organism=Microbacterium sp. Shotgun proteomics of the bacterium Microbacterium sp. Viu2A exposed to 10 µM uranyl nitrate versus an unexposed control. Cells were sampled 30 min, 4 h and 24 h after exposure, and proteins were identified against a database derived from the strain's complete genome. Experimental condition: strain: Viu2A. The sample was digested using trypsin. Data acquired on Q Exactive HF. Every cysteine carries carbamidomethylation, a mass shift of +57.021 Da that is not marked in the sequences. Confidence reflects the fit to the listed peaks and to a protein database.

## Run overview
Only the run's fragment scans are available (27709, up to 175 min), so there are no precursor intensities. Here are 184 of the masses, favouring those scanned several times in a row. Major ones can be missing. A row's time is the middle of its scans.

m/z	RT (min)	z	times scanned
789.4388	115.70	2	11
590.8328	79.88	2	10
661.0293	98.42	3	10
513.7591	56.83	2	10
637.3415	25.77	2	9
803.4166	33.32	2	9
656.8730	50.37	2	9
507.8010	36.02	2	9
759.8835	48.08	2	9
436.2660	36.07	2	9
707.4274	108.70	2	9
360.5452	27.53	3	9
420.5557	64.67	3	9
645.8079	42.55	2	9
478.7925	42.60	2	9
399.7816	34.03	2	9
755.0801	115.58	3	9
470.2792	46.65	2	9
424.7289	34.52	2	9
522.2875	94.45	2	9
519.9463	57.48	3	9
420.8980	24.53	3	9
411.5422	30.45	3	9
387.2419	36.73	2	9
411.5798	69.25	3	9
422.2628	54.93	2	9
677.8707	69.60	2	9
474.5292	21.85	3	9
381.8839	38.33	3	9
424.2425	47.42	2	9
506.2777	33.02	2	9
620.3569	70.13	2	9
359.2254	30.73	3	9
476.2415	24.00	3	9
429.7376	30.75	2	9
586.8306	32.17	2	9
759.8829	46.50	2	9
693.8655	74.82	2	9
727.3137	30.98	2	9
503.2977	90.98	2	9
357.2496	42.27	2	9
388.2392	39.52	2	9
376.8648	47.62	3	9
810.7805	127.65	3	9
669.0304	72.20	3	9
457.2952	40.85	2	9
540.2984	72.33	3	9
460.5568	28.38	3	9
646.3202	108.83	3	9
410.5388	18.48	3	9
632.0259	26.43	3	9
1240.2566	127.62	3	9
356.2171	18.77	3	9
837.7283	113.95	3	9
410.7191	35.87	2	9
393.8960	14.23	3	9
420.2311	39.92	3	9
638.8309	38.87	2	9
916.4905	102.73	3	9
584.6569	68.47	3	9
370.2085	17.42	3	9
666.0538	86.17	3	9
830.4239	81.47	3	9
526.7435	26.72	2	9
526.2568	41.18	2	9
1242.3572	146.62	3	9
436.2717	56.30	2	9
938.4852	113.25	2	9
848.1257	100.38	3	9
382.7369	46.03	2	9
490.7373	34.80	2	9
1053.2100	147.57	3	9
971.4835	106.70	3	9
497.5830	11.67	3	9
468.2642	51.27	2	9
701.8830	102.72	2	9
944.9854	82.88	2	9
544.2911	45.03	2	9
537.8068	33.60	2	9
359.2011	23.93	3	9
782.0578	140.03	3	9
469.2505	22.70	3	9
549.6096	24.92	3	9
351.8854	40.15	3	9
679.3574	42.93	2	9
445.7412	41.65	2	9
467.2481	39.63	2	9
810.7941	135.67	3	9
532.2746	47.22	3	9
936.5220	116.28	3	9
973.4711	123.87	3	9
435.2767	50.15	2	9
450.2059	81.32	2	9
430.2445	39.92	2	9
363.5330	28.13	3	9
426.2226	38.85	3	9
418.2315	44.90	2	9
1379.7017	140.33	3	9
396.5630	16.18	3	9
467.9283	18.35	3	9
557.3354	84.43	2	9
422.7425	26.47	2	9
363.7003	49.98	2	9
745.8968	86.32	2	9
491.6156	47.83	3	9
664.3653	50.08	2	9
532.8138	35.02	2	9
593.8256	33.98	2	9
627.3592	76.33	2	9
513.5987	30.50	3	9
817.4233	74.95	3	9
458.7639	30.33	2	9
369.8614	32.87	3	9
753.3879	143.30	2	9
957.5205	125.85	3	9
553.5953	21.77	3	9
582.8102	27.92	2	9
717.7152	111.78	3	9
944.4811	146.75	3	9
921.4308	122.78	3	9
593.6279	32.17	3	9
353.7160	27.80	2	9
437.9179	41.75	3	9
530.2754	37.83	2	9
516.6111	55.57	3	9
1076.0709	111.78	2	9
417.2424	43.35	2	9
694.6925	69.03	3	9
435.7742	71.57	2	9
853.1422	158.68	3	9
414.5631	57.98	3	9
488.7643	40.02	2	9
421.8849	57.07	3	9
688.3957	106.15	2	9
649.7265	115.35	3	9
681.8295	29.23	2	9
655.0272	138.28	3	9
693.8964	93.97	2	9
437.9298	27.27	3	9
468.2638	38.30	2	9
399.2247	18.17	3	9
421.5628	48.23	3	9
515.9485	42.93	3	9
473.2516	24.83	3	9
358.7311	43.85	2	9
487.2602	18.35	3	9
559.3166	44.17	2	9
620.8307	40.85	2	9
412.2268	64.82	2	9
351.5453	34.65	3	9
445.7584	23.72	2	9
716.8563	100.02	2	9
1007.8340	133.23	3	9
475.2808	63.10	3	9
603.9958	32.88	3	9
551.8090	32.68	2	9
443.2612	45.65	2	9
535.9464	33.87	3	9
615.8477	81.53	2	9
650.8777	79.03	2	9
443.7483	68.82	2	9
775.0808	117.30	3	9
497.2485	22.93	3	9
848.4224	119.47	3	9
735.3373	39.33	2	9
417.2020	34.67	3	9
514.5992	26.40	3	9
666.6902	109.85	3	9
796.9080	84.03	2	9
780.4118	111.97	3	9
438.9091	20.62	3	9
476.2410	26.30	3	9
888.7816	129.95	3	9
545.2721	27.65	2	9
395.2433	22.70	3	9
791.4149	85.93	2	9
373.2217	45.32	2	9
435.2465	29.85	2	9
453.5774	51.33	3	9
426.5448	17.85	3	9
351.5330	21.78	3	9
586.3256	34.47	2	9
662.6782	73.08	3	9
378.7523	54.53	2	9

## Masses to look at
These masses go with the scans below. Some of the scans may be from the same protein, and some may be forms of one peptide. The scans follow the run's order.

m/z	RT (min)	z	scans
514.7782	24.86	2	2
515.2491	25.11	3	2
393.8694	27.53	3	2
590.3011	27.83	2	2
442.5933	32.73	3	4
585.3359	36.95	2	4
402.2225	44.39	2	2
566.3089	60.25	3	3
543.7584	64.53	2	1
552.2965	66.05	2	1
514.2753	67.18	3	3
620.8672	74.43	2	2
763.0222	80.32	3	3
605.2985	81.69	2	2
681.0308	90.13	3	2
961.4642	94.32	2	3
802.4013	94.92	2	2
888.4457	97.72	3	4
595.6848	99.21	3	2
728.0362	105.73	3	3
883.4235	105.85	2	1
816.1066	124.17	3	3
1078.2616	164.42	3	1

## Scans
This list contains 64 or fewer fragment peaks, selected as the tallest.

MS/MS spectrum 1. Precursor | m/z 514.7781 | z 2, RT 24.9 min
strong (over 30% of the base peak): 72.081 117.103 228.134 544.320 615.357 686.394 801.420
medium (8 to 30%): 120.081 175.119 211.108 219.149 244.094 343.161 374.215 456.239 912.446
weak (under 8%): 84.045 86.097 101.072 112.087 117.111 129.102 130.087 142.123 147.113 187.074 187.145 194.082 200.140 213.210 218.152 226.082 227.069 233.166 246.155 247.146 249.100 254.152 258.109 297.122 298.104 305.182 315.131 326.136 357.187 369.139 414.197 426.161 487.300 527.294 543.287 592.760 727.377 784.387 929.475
Suggested sequence: VQDAAGIGAAR (prob. 99%)
Protein: 3-hydroxybenzoate 4-monooxygenase (F6W70_14600, A0AAD3ZYF2, Microbacterium maritypicum)
Marked peaks:
m/z 175.119: y1
m/z 246.155: y2
m/z 374.215: y4
m/z 487.300: y5
m/z 544.320: y6
m/z 615.357: y7
m/z 686.394: y8
m/z 801.420: y9
m/z 929.475: y10
m/z 228.134: b2
m/z 343.161: b3
m/z 414.197: b4
m/z 357.187: y4-NH3
m/z 527.294: y6-NH3
m/z 784.387: y9-NH3
m/z 912.446: y10-NH3
m/z 456.239: y10-H2O²⁺
m/z 211.108: b2-NH3
m/z 326.136: b3-NH3
m/z 200.140: a2
m/z 244.094: internal-QD
m/z 258.109: internal-DAA
m/z 315.131: internal-QDA
m/z 72.081: imm. V
m/z 84.045: imm. Q-NH3
m/z 86.097: imm. L/I
m/z 101.072: imm. Q
m/z 112.087: imm. R-NH3

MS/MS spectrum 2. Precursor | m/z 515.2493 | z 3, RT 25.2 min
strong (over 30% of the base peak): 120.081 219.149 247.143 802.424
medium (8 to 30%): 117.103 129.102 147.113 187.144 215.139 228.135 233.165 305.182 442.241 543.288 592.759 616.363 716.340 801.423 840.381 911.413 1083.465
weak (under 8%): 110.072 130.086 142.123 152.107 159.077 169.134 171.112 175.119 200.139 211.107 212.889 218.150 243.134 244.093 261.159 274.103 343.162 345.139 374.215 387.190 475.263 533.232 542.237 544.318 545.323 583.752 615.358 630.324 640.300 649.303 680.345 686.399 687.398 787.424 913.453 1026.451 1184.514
Suggested sequence: VFLTGDACHTHSAK (prob. 99%)
Protein: 3-hydroxybenzoate 4-monooxygenase (F6W70_14600, A0AAD3ZYF2, Microbacterium maritypicum)
Marked peaks:
m/z 147.113: y1
m/z 218.150: y2
m/z 305.182: y3
m/z 442.241: y4
m/z 543.288: y5
m/z 680.345: y6
m/z 840.381: y7
m/z 911.413: y8
m/z 1026.451: y9
m/z 1083.465: y10
m/z 542.237: y10²⁺
m/z 1184.514: y11
m/z 592.759: y11²⁺
m/z 649.303: y12²⁺
m/z 247.143: b2
m/z 129.102: y1-H2O
m/z 130.086: y1-NH3
m/z 200.139: y2-H2O
m/z 533.232: y10-H2O²⁺
m/z 583.752: y11-H2O²⁺
m/z 640.300: y12-H2O²⁺
m/z 219.149: a2
m/z 159.077: internal-TG
m/z 187.144: internal-LT-CO
m/z 215.139: internal-LT
m/z 233.165: internal-FL-CO
m/z 244.093: internal-GDA
m/z 261.159: internal-FL
m/z 274.103: internal-TGD
m/z 345.139: internal-TGDA
m/z 387.190: internal-LTGD
m/z 110.072: imm. H
m/z 120.081: imm. F
Apparently also in the isolation window: VQDAAGIGAAR, charge 2, m/z 514.78; its peaks: y1 175.119, b2 228.135, b3 343.162, y4 374.215, y6 544.318, y7 615.358, y8 686.399, y9 801.423

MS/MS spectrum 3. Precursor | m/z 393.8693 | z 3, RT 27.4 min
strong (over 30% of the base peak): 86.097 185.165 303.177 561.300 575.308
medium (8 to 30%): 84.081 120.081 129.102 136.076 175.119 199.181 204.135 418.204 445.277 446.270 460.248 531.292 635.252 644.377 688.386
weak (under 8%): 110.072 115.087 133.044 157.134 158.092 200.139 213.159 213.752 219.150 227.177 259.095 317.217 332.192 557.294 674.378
Suggested sequence: AKFVVGCDGAR (prob. 99%)
Protein: 3-hydroxybenzoate 4-monooxygenase (F6W70_14600, A0AAD3ZYF2, Microbacterium maritypicum)
Marked peaks:
m/z 175.119: y1
m/z 303.177: y3
m/z 418.204: y4
m/z 635.252: y6
m/z 200.139: b2
m/z 158.092: y1-NH3
m/z 84.081: imm. K-NH3
m/z 120.081: imm. F
m/z 133.044: imm. C(cam)

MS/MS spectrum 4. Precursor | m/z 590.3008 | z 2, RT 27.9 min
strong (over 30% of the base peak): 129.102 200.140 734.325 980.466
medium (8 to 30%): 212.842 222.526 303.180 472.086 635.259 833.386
Same neutral mass as scan 3, at another charge and at about the same time. The peaks in common include scan 3's b2, y3 and y6.
Suggested sequence: AKFVVGCDGAR (prob. 99%)
Protein: 3-hydroxybenzoate 4-monooxygenase (F6W70_14600, A0AAD3ZYF2, Microbacterium maritypicum)
Marked peaks:
m/z 303.180: y3
m/z 635.259: y6
m/z 734.325: y7
m/z 833.386: y8
m/z 980.466: y9
m/z 200.140: b2

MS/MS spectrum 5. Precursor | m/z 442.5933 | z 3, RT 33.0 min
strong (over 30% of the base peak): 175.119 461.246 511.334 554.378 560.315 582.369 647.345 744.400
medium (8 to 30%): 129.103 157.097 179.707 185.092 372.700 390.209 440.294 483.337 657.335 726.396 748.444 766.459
Suggested sequence: RLVAAAPSVASQR (prob. 99%)
Protein: ABC transporter ATP-binding protein (NMQ05_11845, A0ACD4B2I8, Microbacterium maritypicum)
Marked peaks:
m/z 175.119: y1
m/z 390.209: y3
m/z 461.246: y4
m/z 560.315: y5
m/z 647.345: y6
m/z 744.400: y7
m/z 372.700: y7²⁺
m/z 440.294: b4
m/z 511.334: b5
m/z 582.369: b6
m/z 766.459: b8
m/z 726.396: y7-H2O
m/z 748.444: b8-H2O
m/z 483.337: a5
m/z 554.378: a6
m/z 157.097: internal-PS-CO
m/z 185.092: internal-PS

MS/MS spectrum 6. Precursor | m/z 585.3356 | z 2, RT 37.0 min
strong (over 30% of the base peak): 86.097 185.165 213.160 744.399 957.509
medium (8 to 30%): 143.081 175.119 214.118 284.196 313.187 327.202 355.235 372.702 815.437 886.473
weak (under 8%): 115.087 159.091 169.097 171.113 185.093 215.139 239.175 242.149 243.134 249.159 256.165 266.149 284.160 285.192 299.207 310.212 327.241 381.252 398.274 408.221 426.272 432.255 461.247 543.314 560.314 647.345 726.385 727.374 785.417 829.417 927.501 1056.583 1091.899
Compared with scan 5, the neutral mass is about 156.10 Da lighter. Shared peaks include that scan's y1, y4, y5, y6, y7 and y7²⁺. Shifted by that mass: that scan's b4 to 284.196 (b3 here), b5 to 355.235 (b4 here), b6 to 426.272 (b5 here).
Suggested sequence: LVAAAPSVASQR (prob. 99%)
Protein: ABC transporter ATP-binding protein (NMQ05_11845, A0ACD4B2I8, Microbacterium maritypicum)
Marked peaks:
m/z 175.119: y1
m/z 461.247: y4
m/z 560.314: y5
m/z 647.345: y6
m/z 744.399: y7
m/z 372.702: y7²⁺
m/z 815.437: y8
m/z 408.221: y8²⁺
m/z 886.473: y9
m/z 957.509: y10
m/z 1056.583: y11
m/z 213.160: b2
m/z 284.196: b3
m/z 355.235: b4
m/z 426.272: b5
m/z 726.385: y7-H2O
m/z 727.374: y7-NH3
m/z 185.165: a2
m/z 327.241: a4
m/z 398.274: a5
m/z 115.087: internal-AA-CO
m/z 143.081: internal-AA
m/z 169.097: internal-AP
m/z 171.113: internal-VA
m/z 185.093: internal-PS
m/z 214.118: internal-AAA
m/z 242.149: internal-VAA
m/z 266.149: internal-PSV-H2O
m/z 284.160: internal-PSV
m/z 313.187: internal-VAAA
m/z 86.097: imm. L/I

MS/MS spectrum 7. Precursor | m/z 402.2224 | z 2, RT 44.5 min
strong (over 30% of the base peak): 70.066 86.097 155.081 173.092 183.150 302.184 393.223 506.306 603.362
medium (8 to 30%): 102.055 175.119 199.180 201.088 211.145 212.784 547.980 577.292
Suggested sequence: AEPLFAR (prob. 90%)
Protein: 3-hydroxybenzoate 4-monooxygenase (F6W70_14600, A0AAD3ZYF2, Microbacterium maritypicum)
Marked peaks:
m/z 175.119: y1
m/z 393.223: y3
m/z 506.306: y4
m/z 603.362: y5
m/z 302.184: y5²⁺
m/z 201.088: b2
m/z 173.092: a2
m/z 183.150: internal-PL-CO
m/z 211.145: internal-PL
m/z 70.066: imm. P
m/z 86.097: imm. L/I
m/z 102.055: imm. E

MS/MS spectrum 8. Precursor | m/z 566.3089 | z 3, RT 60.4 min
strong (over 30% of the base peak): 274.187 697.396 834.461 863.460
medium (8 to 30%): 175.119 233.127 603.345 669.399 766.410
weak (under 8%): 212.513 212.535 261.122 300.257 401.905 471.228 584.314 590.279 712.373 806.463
Suggested sequence: RANEILHPYTLDVR (prob. 99%)
Protein: 3-hydroxybenzoate 4-monooxygenase (F6W70_14600, A0AAD3ZYF2, Microbacterium maritypicum)
Marked peaks:
m/z 175.119: y1
m/z 274.187: y2
m/z 603.345: y5
m/z 766.410: y6
m/z 863.460: y7
m/z 471.228: b4
m/z 584.314: b5
m/z 697.396: b6
m/z 834.461: b7
m/z 712.373: b12²⁺
m/z 669.399: a6
m/z 806.463: a7
m/z 233.127: internal-PY-CO
m/z 261.122: internal-PY
m/z 590.279: internal-PYTLD

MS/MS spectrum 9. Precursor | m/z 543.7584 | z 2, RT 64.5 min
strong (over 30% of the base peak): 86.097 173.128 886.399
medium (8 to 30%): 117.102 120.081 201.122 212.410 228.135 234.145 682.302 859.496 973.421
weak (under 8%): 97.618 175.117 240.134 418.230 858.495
Suggested sequence: LSGFGDFESK (prob. 90%)
Protein: BMP family ABC transporter substrate-binding protein (NMQ05_06230, A0ACD4B9L2, Microbacterium maritypicum)
Marked peaks:
m/z 234.145: y2
m/z 682.302: y6
m/z 886.399: y8
m/z 973.421: y9
m/z 201.122: b2
m/z 240.134: b3-H2O
m/z 173.128: a2
m/z 86.097: imm. L/I
m/z 120.081: imm. F

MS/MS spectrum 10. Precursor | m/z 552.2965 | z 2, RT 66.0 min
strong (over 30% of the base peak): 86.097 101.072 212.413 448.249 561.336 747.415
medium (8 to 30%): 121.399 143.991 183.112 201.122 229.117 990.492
Suggested sequence: LDQWISVSR (prob. 99%)
Protein: Anthranilate phosphoribosyltransferase (trpD, A0AAD3X5Z5, Microbacterium maritypicum)
Marked peaks:
m/z 448.249: y4
m/z 561.336: y5
m/z 747.415: y6
m/z 990.492: y8
m/z 229.117: b2
m/z 201.122: a2
m/z 86.097: imm. L/I
m/z 101.072: imm. Q

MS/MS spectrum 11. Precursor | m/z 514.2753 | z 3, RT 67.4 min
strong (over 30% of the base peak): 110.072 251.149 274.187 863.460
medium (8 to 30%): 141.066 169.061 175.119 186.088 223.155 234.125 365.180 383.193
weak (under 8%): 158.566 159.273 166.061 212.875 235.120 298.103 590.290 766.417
Against scan 8, the neutral mass is about 156.10 Da lighter. The peaks in common include scan 8's y1, y2, y6 and y7.
Suggested sequence: ANEILHPYTLDVR (prob. 90%)
Protein: 3-hydroxybenzoate 4-monooxygenase (F6W70_14600, A0AAD3ZYF2, Microbacterium maritypicum)
Marked peaks:
m/z 175.119: y1
m/z 274.187: y2
m/z 766.417: y6
m/z 863.460: y7
m/z 186.088: b2
m/z 169.061: b2-NH3
m/z 298.103: b3-NH3
m/z 223.155: internal-LH-CO
m/z 235.120: internal-HP
m/z 251.149: internal-LH
m/z 110.072: imm. H

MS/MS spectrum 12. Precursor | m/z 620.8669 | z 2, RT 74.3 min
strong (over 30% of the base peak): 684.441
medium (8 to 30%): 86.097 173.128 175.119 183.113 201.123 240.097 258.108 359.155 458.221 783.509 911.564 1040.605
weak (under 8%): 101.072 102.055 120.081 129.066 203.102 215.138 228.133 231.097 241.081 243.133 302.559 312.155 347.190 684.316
Suggested sequence: VTEQVPLLSVR (prob. 99%)
Protein: ABC transporter ATP-binding protein (NMQ05_11845, A0ACD4B2I8, Microbacterium maritypicum)
Marked peaks:
m/z 175.119: y1
m/z 684.441: y6
m/z 783.509: y7
m/z 911.564: y8
m/z 1040.605: y9
m/z 201.123: b2
m/z 458.221: b4
m/z 183.113: b2-H2O
m/z 312.155: b3-H2O
m/z 173.128: a2
m/z 203.102: internal-TE-CO
m/z 228.133: internal-QV
m/z 231.097: internal-TE
m/z 240.097: internal-EQ-H2O
m/z 258.108: internal-EQ
m/z 359.155: internal-TEQ
m/z 86.097: imm. L/I
m/z 101.072: imm. Q
m/z 102.055: imm. E

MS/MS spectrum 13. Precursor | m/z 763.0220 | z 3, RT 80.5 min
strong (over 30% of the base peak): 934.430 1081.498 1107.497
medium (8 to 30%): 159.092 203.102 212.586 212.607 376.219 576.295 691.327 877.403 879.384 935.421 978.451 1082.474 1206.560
Suggested sequence: YNEDKSAAVEVFGWDEATQK (prob. 90%)
Protein: BMP family ABC transporter substrate-binding protein (NMQ05_06230, A0ACD4B9L2, Microbacterium maritypicum)
Marked peaks:
m/z 376.219: y3
m/z 576.295: y5
m/z 691.327: y6
m/z 877.403: y7
m/z 934.430: y8
m/z 1081.498: y9
m/z 879.384: b8
m/z 978.451: b9
m/z 1107.497: b10
m/z 1206.560: b11
m/z 159.092: imm. W

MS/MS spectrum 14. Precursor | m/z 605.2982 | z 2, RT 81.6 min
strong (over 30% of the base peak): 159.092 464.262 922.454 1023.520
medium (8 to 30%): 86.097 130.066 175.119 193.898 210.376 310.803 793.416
Suggested sequence: WTETDIFAAR (prob. 99%)
Protein: 3-hydroxybenzoate 4-monooxygenase (F6W70_14600, A0AAD3ZYF2, Microbacterium maritypicum)
Marked peaks:
m/z 175.119: y1
m/z 464.262: y4
m/z 793.416: y7
m/z 922.454: y8
m/z 1023.520: y9
m/z 86.097: imm. L/I
m/z 159.092: imm. W

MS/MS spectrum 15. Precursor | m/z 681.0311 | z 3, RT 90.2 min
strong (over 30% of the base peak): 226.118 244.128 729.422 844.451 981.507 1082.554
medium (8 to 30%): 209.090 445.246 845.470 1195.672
Suggested sequence: DKGTSMLLITHDLGLAAER (prob. 90%)
Protein: ABC transporter ATP-binding protein (NMQ05_11845, A0ACD4B2I8, Microbacterium maritypicum)
Marked peaks:
m/z 729.422: y7
m/z 844.451: y8
m/z 981.507: y9
m/z 1082.554: y10
m/z 244.128: b2
m/z 226.118: b2-H2O
m/z 445.246: internal-SMLL

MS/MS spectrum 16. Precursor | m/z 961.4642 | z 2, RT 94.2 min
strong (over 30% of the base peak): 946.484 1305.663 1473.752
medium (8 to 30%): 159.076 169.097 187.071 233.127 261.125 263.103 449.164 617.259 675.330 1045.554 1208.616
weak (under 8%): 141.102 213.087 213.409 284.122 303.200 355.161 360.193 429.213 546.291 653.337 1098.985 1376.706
Suggested sequence: GEFDPAPYVGTLENEGVK (prob. 99%)
Protein: BMP family ABC transporter substrate-binding protein (NMQ05_06230, A0ACD4B9L2, Microbacterium maritypicum)
Marked peaks:
m/z 303.200: y3
m/z 546.291: y5
m/z 675.330: y6
m/z 946.484: y9
m/z 1045.554: y10
m/z 1208.616: y11
m/z 1305.663: y12
m/z 653.337: y12²⁺
m/z 1376.706: y13
m/z 1473.752: y14
m/z 187.071: b2
m/z 449.164: b4
m/z 617.259: b6
m/z 159.076: a2
m/z 141.102: internal-PA-CO
m/z 169.097: internal-PA
m/z 213.087: internal-DP
m/z 233.127: internal-PY-CO
m/z 261.125: internal-PY
m/z 263.103: internal-FD
m/z 284.122: internal-DPA
m/z 360.193: internal-PYV
m/z 429.213: internal-PAPY

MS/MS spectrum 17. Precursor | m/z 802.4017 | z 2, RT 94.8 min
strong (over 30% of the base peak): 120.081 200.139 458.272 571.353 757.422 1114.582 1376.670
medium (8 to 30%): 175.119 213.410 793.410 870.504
Suggested sequence: QVDFDELGELPVSR (prob. 99%)
Protein: HAD family phosphatase (F6W70_12570, A0AAD3X0W6, Microbacterium maritypicum)
Marked peaks:
m/z 175.119: y1
m/z 458.272: y4
m/z 571.353: y5
m/z 757.422: y7
m/z 870.504: y8
m/z 1114.582: y10
m/z 1376.670: y12
m/z 200.139: a2
m/z 120.081: imm. F

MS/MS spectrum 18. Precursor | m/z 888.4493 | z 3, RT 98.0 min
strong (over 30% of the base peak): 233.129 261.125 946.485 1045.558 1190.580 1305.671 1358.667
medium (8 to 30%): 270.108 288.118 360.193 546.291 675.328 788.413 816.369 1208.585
Compared with scan 16, this peptide measures about 741.41 Da heavier. The peaks in common include that scan's y5, y6, y9, y10 and y12. Moved by the same mass: scan 16's b4 to 1190.580 (b12 here), b6 to 1358.667 (b14 here).
Suggested sequence: DATLAAAKGEFDPAPYVGTLENEGVK (prob. 90%)
Protein: BMP family ABC transporter substrate-binding protein (NMQ05_06230, A0ACD4B9L2, Microbacterium maritypicum)
Marked peaks:
m/z 546.291: y5
m/z 675.328: y6
m/z 788.413: y7
m/z 946.485: y9
m/z 1045.558: y10
m/z 1305.671: y12
m/z 288.118: b3
m/z 1190.580: b12
m/z 1358.667: b14
m/z 270.108: b3-H2O
m/z 233.129: internal-PY-CO
m/z 261.125: internal-PY
m/z 360.193: internal-PYV

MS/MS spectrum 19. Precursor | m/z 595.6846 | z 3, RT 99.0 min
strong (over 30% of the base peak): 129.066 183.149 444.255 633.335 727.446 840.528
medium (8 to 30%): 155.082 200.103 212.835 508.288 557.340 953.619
Suggested sequence: GAAPIGVEHILGILPATR (prob. 90%)
Protein: GMP reductase (guaB1, A0AAD3ZZP7, Microbacterium maritypicum)
Marked peaks:
m/z 444.255: y4
m/z 557.340: y5
m/z 727.446: y7
m/z 840.528: y8
m/z 953.619: y9
m/z 129.066: b2
m/z 200.103: b3
m/z 633.335: internal-PIGVEH

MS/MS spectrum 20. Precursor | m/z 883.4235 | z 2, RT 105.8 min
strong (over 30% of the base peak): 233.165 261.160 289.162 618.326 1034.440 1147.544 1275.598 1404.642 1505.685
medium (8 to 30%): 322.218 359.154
Suggested sequence: LFTEQLDDWTLDGGR (prob. 75%) / LFTEQIDDWTLDGGR (prob. 25%)
The sequence fits with Ile and with Leu.
Protein: HAD family phosphatase (F6W70_12570, A0AAD3X0W6, Microbacterium maritypicum)
Marked peaks under the best match:
m/z 289.162: y3
m/z 618.326: y6
m/z 1147.544: y10
m/z 1275.598: y11
m/z 1404.642: y12
m/z 1505.685: y13
m/z 261.160: b2
m/z 233.165: a2
m/z 359.154: internal-TEQ

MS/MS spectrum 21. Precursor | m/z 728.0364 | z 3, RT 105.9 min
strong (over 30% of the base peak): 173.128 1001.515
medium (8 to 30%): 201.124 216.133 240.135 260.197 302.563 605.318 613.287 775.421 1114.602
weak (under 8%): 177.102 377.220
Suggested sequence: LSGFGDFESKLPEGLTDELK (prob. 90%)
Protein: BMP family ABC transporter substrate-binding protein (NMQ05_06230, A0ACD4B9L2, Microbacterium maritypicum)
Marked peaks:
m/z 260.197: y2
m/z 605.318: y5
m/z 775.421: y7
m/z 1001.515: y9
m/z 1114.602: y10
m/z 201.124: b2
m/z 240.135: b3-H2O
m/z 173.128: a2
m/z 216.133: internal-SK
m/z 613.287: internal-PEGLTD

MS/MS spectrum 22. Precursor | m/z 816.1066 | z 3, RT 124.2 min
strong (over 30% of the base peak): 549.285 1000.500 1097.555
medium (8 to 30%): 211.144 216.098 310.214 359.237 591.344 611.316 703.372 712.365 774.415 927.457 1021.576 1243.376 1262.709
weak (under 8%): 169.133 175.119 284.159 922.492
Suggested sequence: SQPVLWDTPLVLPPEASAADALR (prob. 90%)
Protein: GMP reductase (guaB1, A0AAD3ZZP7, Microbacterium maritypicum)
Marked peaks:
m/z 175.119: y1
m/z 359.237: y3
m/z 703.372: y7
m/z 774.415: y8
m/z 1000.500: y10
m/z 1097.555: y11
m/z 549.285: y11²⁺
m/z 216.098: b2
m/z 927.457: b8
m/z 211.144: internal-PL
m/z 310.214: internal-PVL
m/z 611.316: internal-PVLWD
m/z 712.365: internal-PVLWDT

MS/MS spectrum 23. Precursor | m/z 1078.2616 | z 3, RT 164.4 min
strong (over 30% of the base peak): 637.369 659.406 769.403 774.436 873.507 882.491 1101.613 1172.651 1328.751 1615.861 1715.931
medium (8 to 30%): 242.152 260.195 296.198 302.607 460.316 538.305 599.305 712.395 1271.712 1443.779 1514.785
Suggested sequence: AVAELDLGLPVVAGNVVTADGVADLVDAGASILK (prob. 99%)
Protein: GMP reductase (guaB1, A0AAD3ZZP7, Microbacterium maritypicum)
Marked peaks:
m/z 260.195: y2
m/z 460.316: y4
m/z 659.406: y7
m/z 774.436: y8
m/z 873.507: y9
m/z 1101.613: y11
m/z 1172.651: y12
m/z 1271.712: y13
m/z 1328.751: y14
m/z 1443.779: y15
m/z 1514.785: y16
m/z 1615.861: y17
m/z 242.152: b3
m/z 599.305: b6
m/z 712.395: b7
m/z 769.403: b8
m/z 882.491: b9
m/z 296.198: internal-PVV

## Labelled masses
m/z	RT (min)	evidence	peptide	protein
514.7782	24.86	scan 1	VQDAAGIGAAR	3-hydroxybenzoate 4-monooxygenase (A0AAD3ZYF2)
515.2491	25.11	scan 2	VFLTGDACHTHSAK	3-hydroxybenzoate 4-monooxygenase (A0AAD3ZYF2)
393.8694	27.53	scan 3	AKFVVGCDGAR	3-hydroxybenzoate 4-monooxygenase (A0AAD3ZYF2)
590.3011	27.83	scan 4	AKFVVGCDGAR	3-hydroxybenzoate 4-monooxygenase (A0AAD3ZYF2)
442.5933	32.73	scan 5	RLVAAAPSVASQR	ABC transporter ATP-binding protein (A0ACD4B2I8)
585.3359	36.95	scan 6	LVAAAPSVASQR	ABC transporter ATP-binding protein (A0ACD4B2I8)
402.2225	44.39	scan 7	AEPLFAR	3-hydroxybenzoate 4-monooxygenase (A0AAD3ZYF2)
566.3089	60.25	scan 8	RANEILHPYTLDVR	3-hydroxybenzoate 4-monooxygenase (A0AAD3ZYF2)
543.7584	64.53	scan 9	LSGFGDFESK	BMP family ABC transporter substrate-binding protein (A0ACD4B9L2)
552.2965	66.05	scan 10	LDQWISVSR	trpD
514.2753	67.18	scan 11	ANEILHPYTLDVR	3-hydroxybenzoate 4-monooxygenase (A0AAD3ZYF2)
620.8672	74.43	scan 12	VTEQVPLLSVR	ABC transporter ATP-binding protein (A0ACD4B2I8)
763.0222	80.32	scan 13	YNEDKSAAVEVFGWDEATQK	BMP family ABC transporter substrate-binding protein (A0ACD4B9L2)
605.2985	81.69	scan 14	WTETDIFAAR	3-hydroxybenzoate 4-monooxygenase (A0AAD3ZYF2)
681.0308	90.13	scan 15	DKGTSMLLITHDLGLAAER	ABC transporter ATP-binding protein (A0ACD4B2I8)
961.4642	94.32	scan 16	GEFDPAPYVGTLENEGVK	BMP family ABC transporter substrate-binding protein (A0ACD4B9L2)
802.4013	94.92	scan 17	QVDFDELGELPVSR	HAD family phosphatase (A0AAD3X0W6)
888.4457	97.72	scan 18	DATLAAAKGEFDPAPYVGTLENEGVK	BMP family ABC transporter substrate-binding protein (A0ACD4B9L2)
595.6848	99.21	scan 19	GAAPIGVEHILGILPATR	guaB1
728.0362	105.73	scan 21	LSGFGDFESKLPEGLTDELK	BMP family ABC transporter substrate-binding protein (A0ACD4B9L2)
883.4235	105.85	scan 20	LFTEQLDDWTLDGGR (I or L uncertain)	HAD family phosphatase (A0AAD3X0W6)
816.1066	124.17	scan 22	SQPVLWDTPLVLPPEASAADALR	guaB1
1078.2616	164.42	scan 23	AVAELDLGLPVVAGNVVTADGVADLVDAGASILK	guaB1

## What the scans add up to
- Scans 1, 2, 3, 4, 7, 8, 11 and 14: 7 peptides of 3-hydroxybenzoate 4-monooxygenase (F6W70_14600, A0AAD3ZYF2, Microbacterium maritypicum). These scans cover residues 15-25, 199-209, 295-308, 339-352, 510-516 and 573-582 of its 623 residues.
- Scans 5, 6, 12 and 15: 4 peptides of ABC transporter ATP-binding protein (NMQ05_11845, A0ACD4B2I8, Microbacterium maritypicum). These scans cover residues 5-15, 211-229 and 261-273 of its 557 residues.
- Scans 9, 13, 16, 18 and 21: 5 peptides of BMP family ABC transporter substrate-binding protein (NMQ05_06230, A0ACD4B9L2, Microbacterium maritypicum). These scans cover residues 203-222 and 306-351 of its 373 residues.
- Scans 17 and 20: 2 peptides of HAD family phosphatase (F6W70_12570, A0AAD3X0W6, Microbacterium maritypicum). These scans cover residues 117-145 of its 273 residues.
- Scans 19, 22 and 23: 3 peptides of GMP reductase (guaB1, A0AAD3ZZP7, Microbacterium maritypicum). These scans cover residues 90-112, 127-144 and 266-299 of its 484 residues.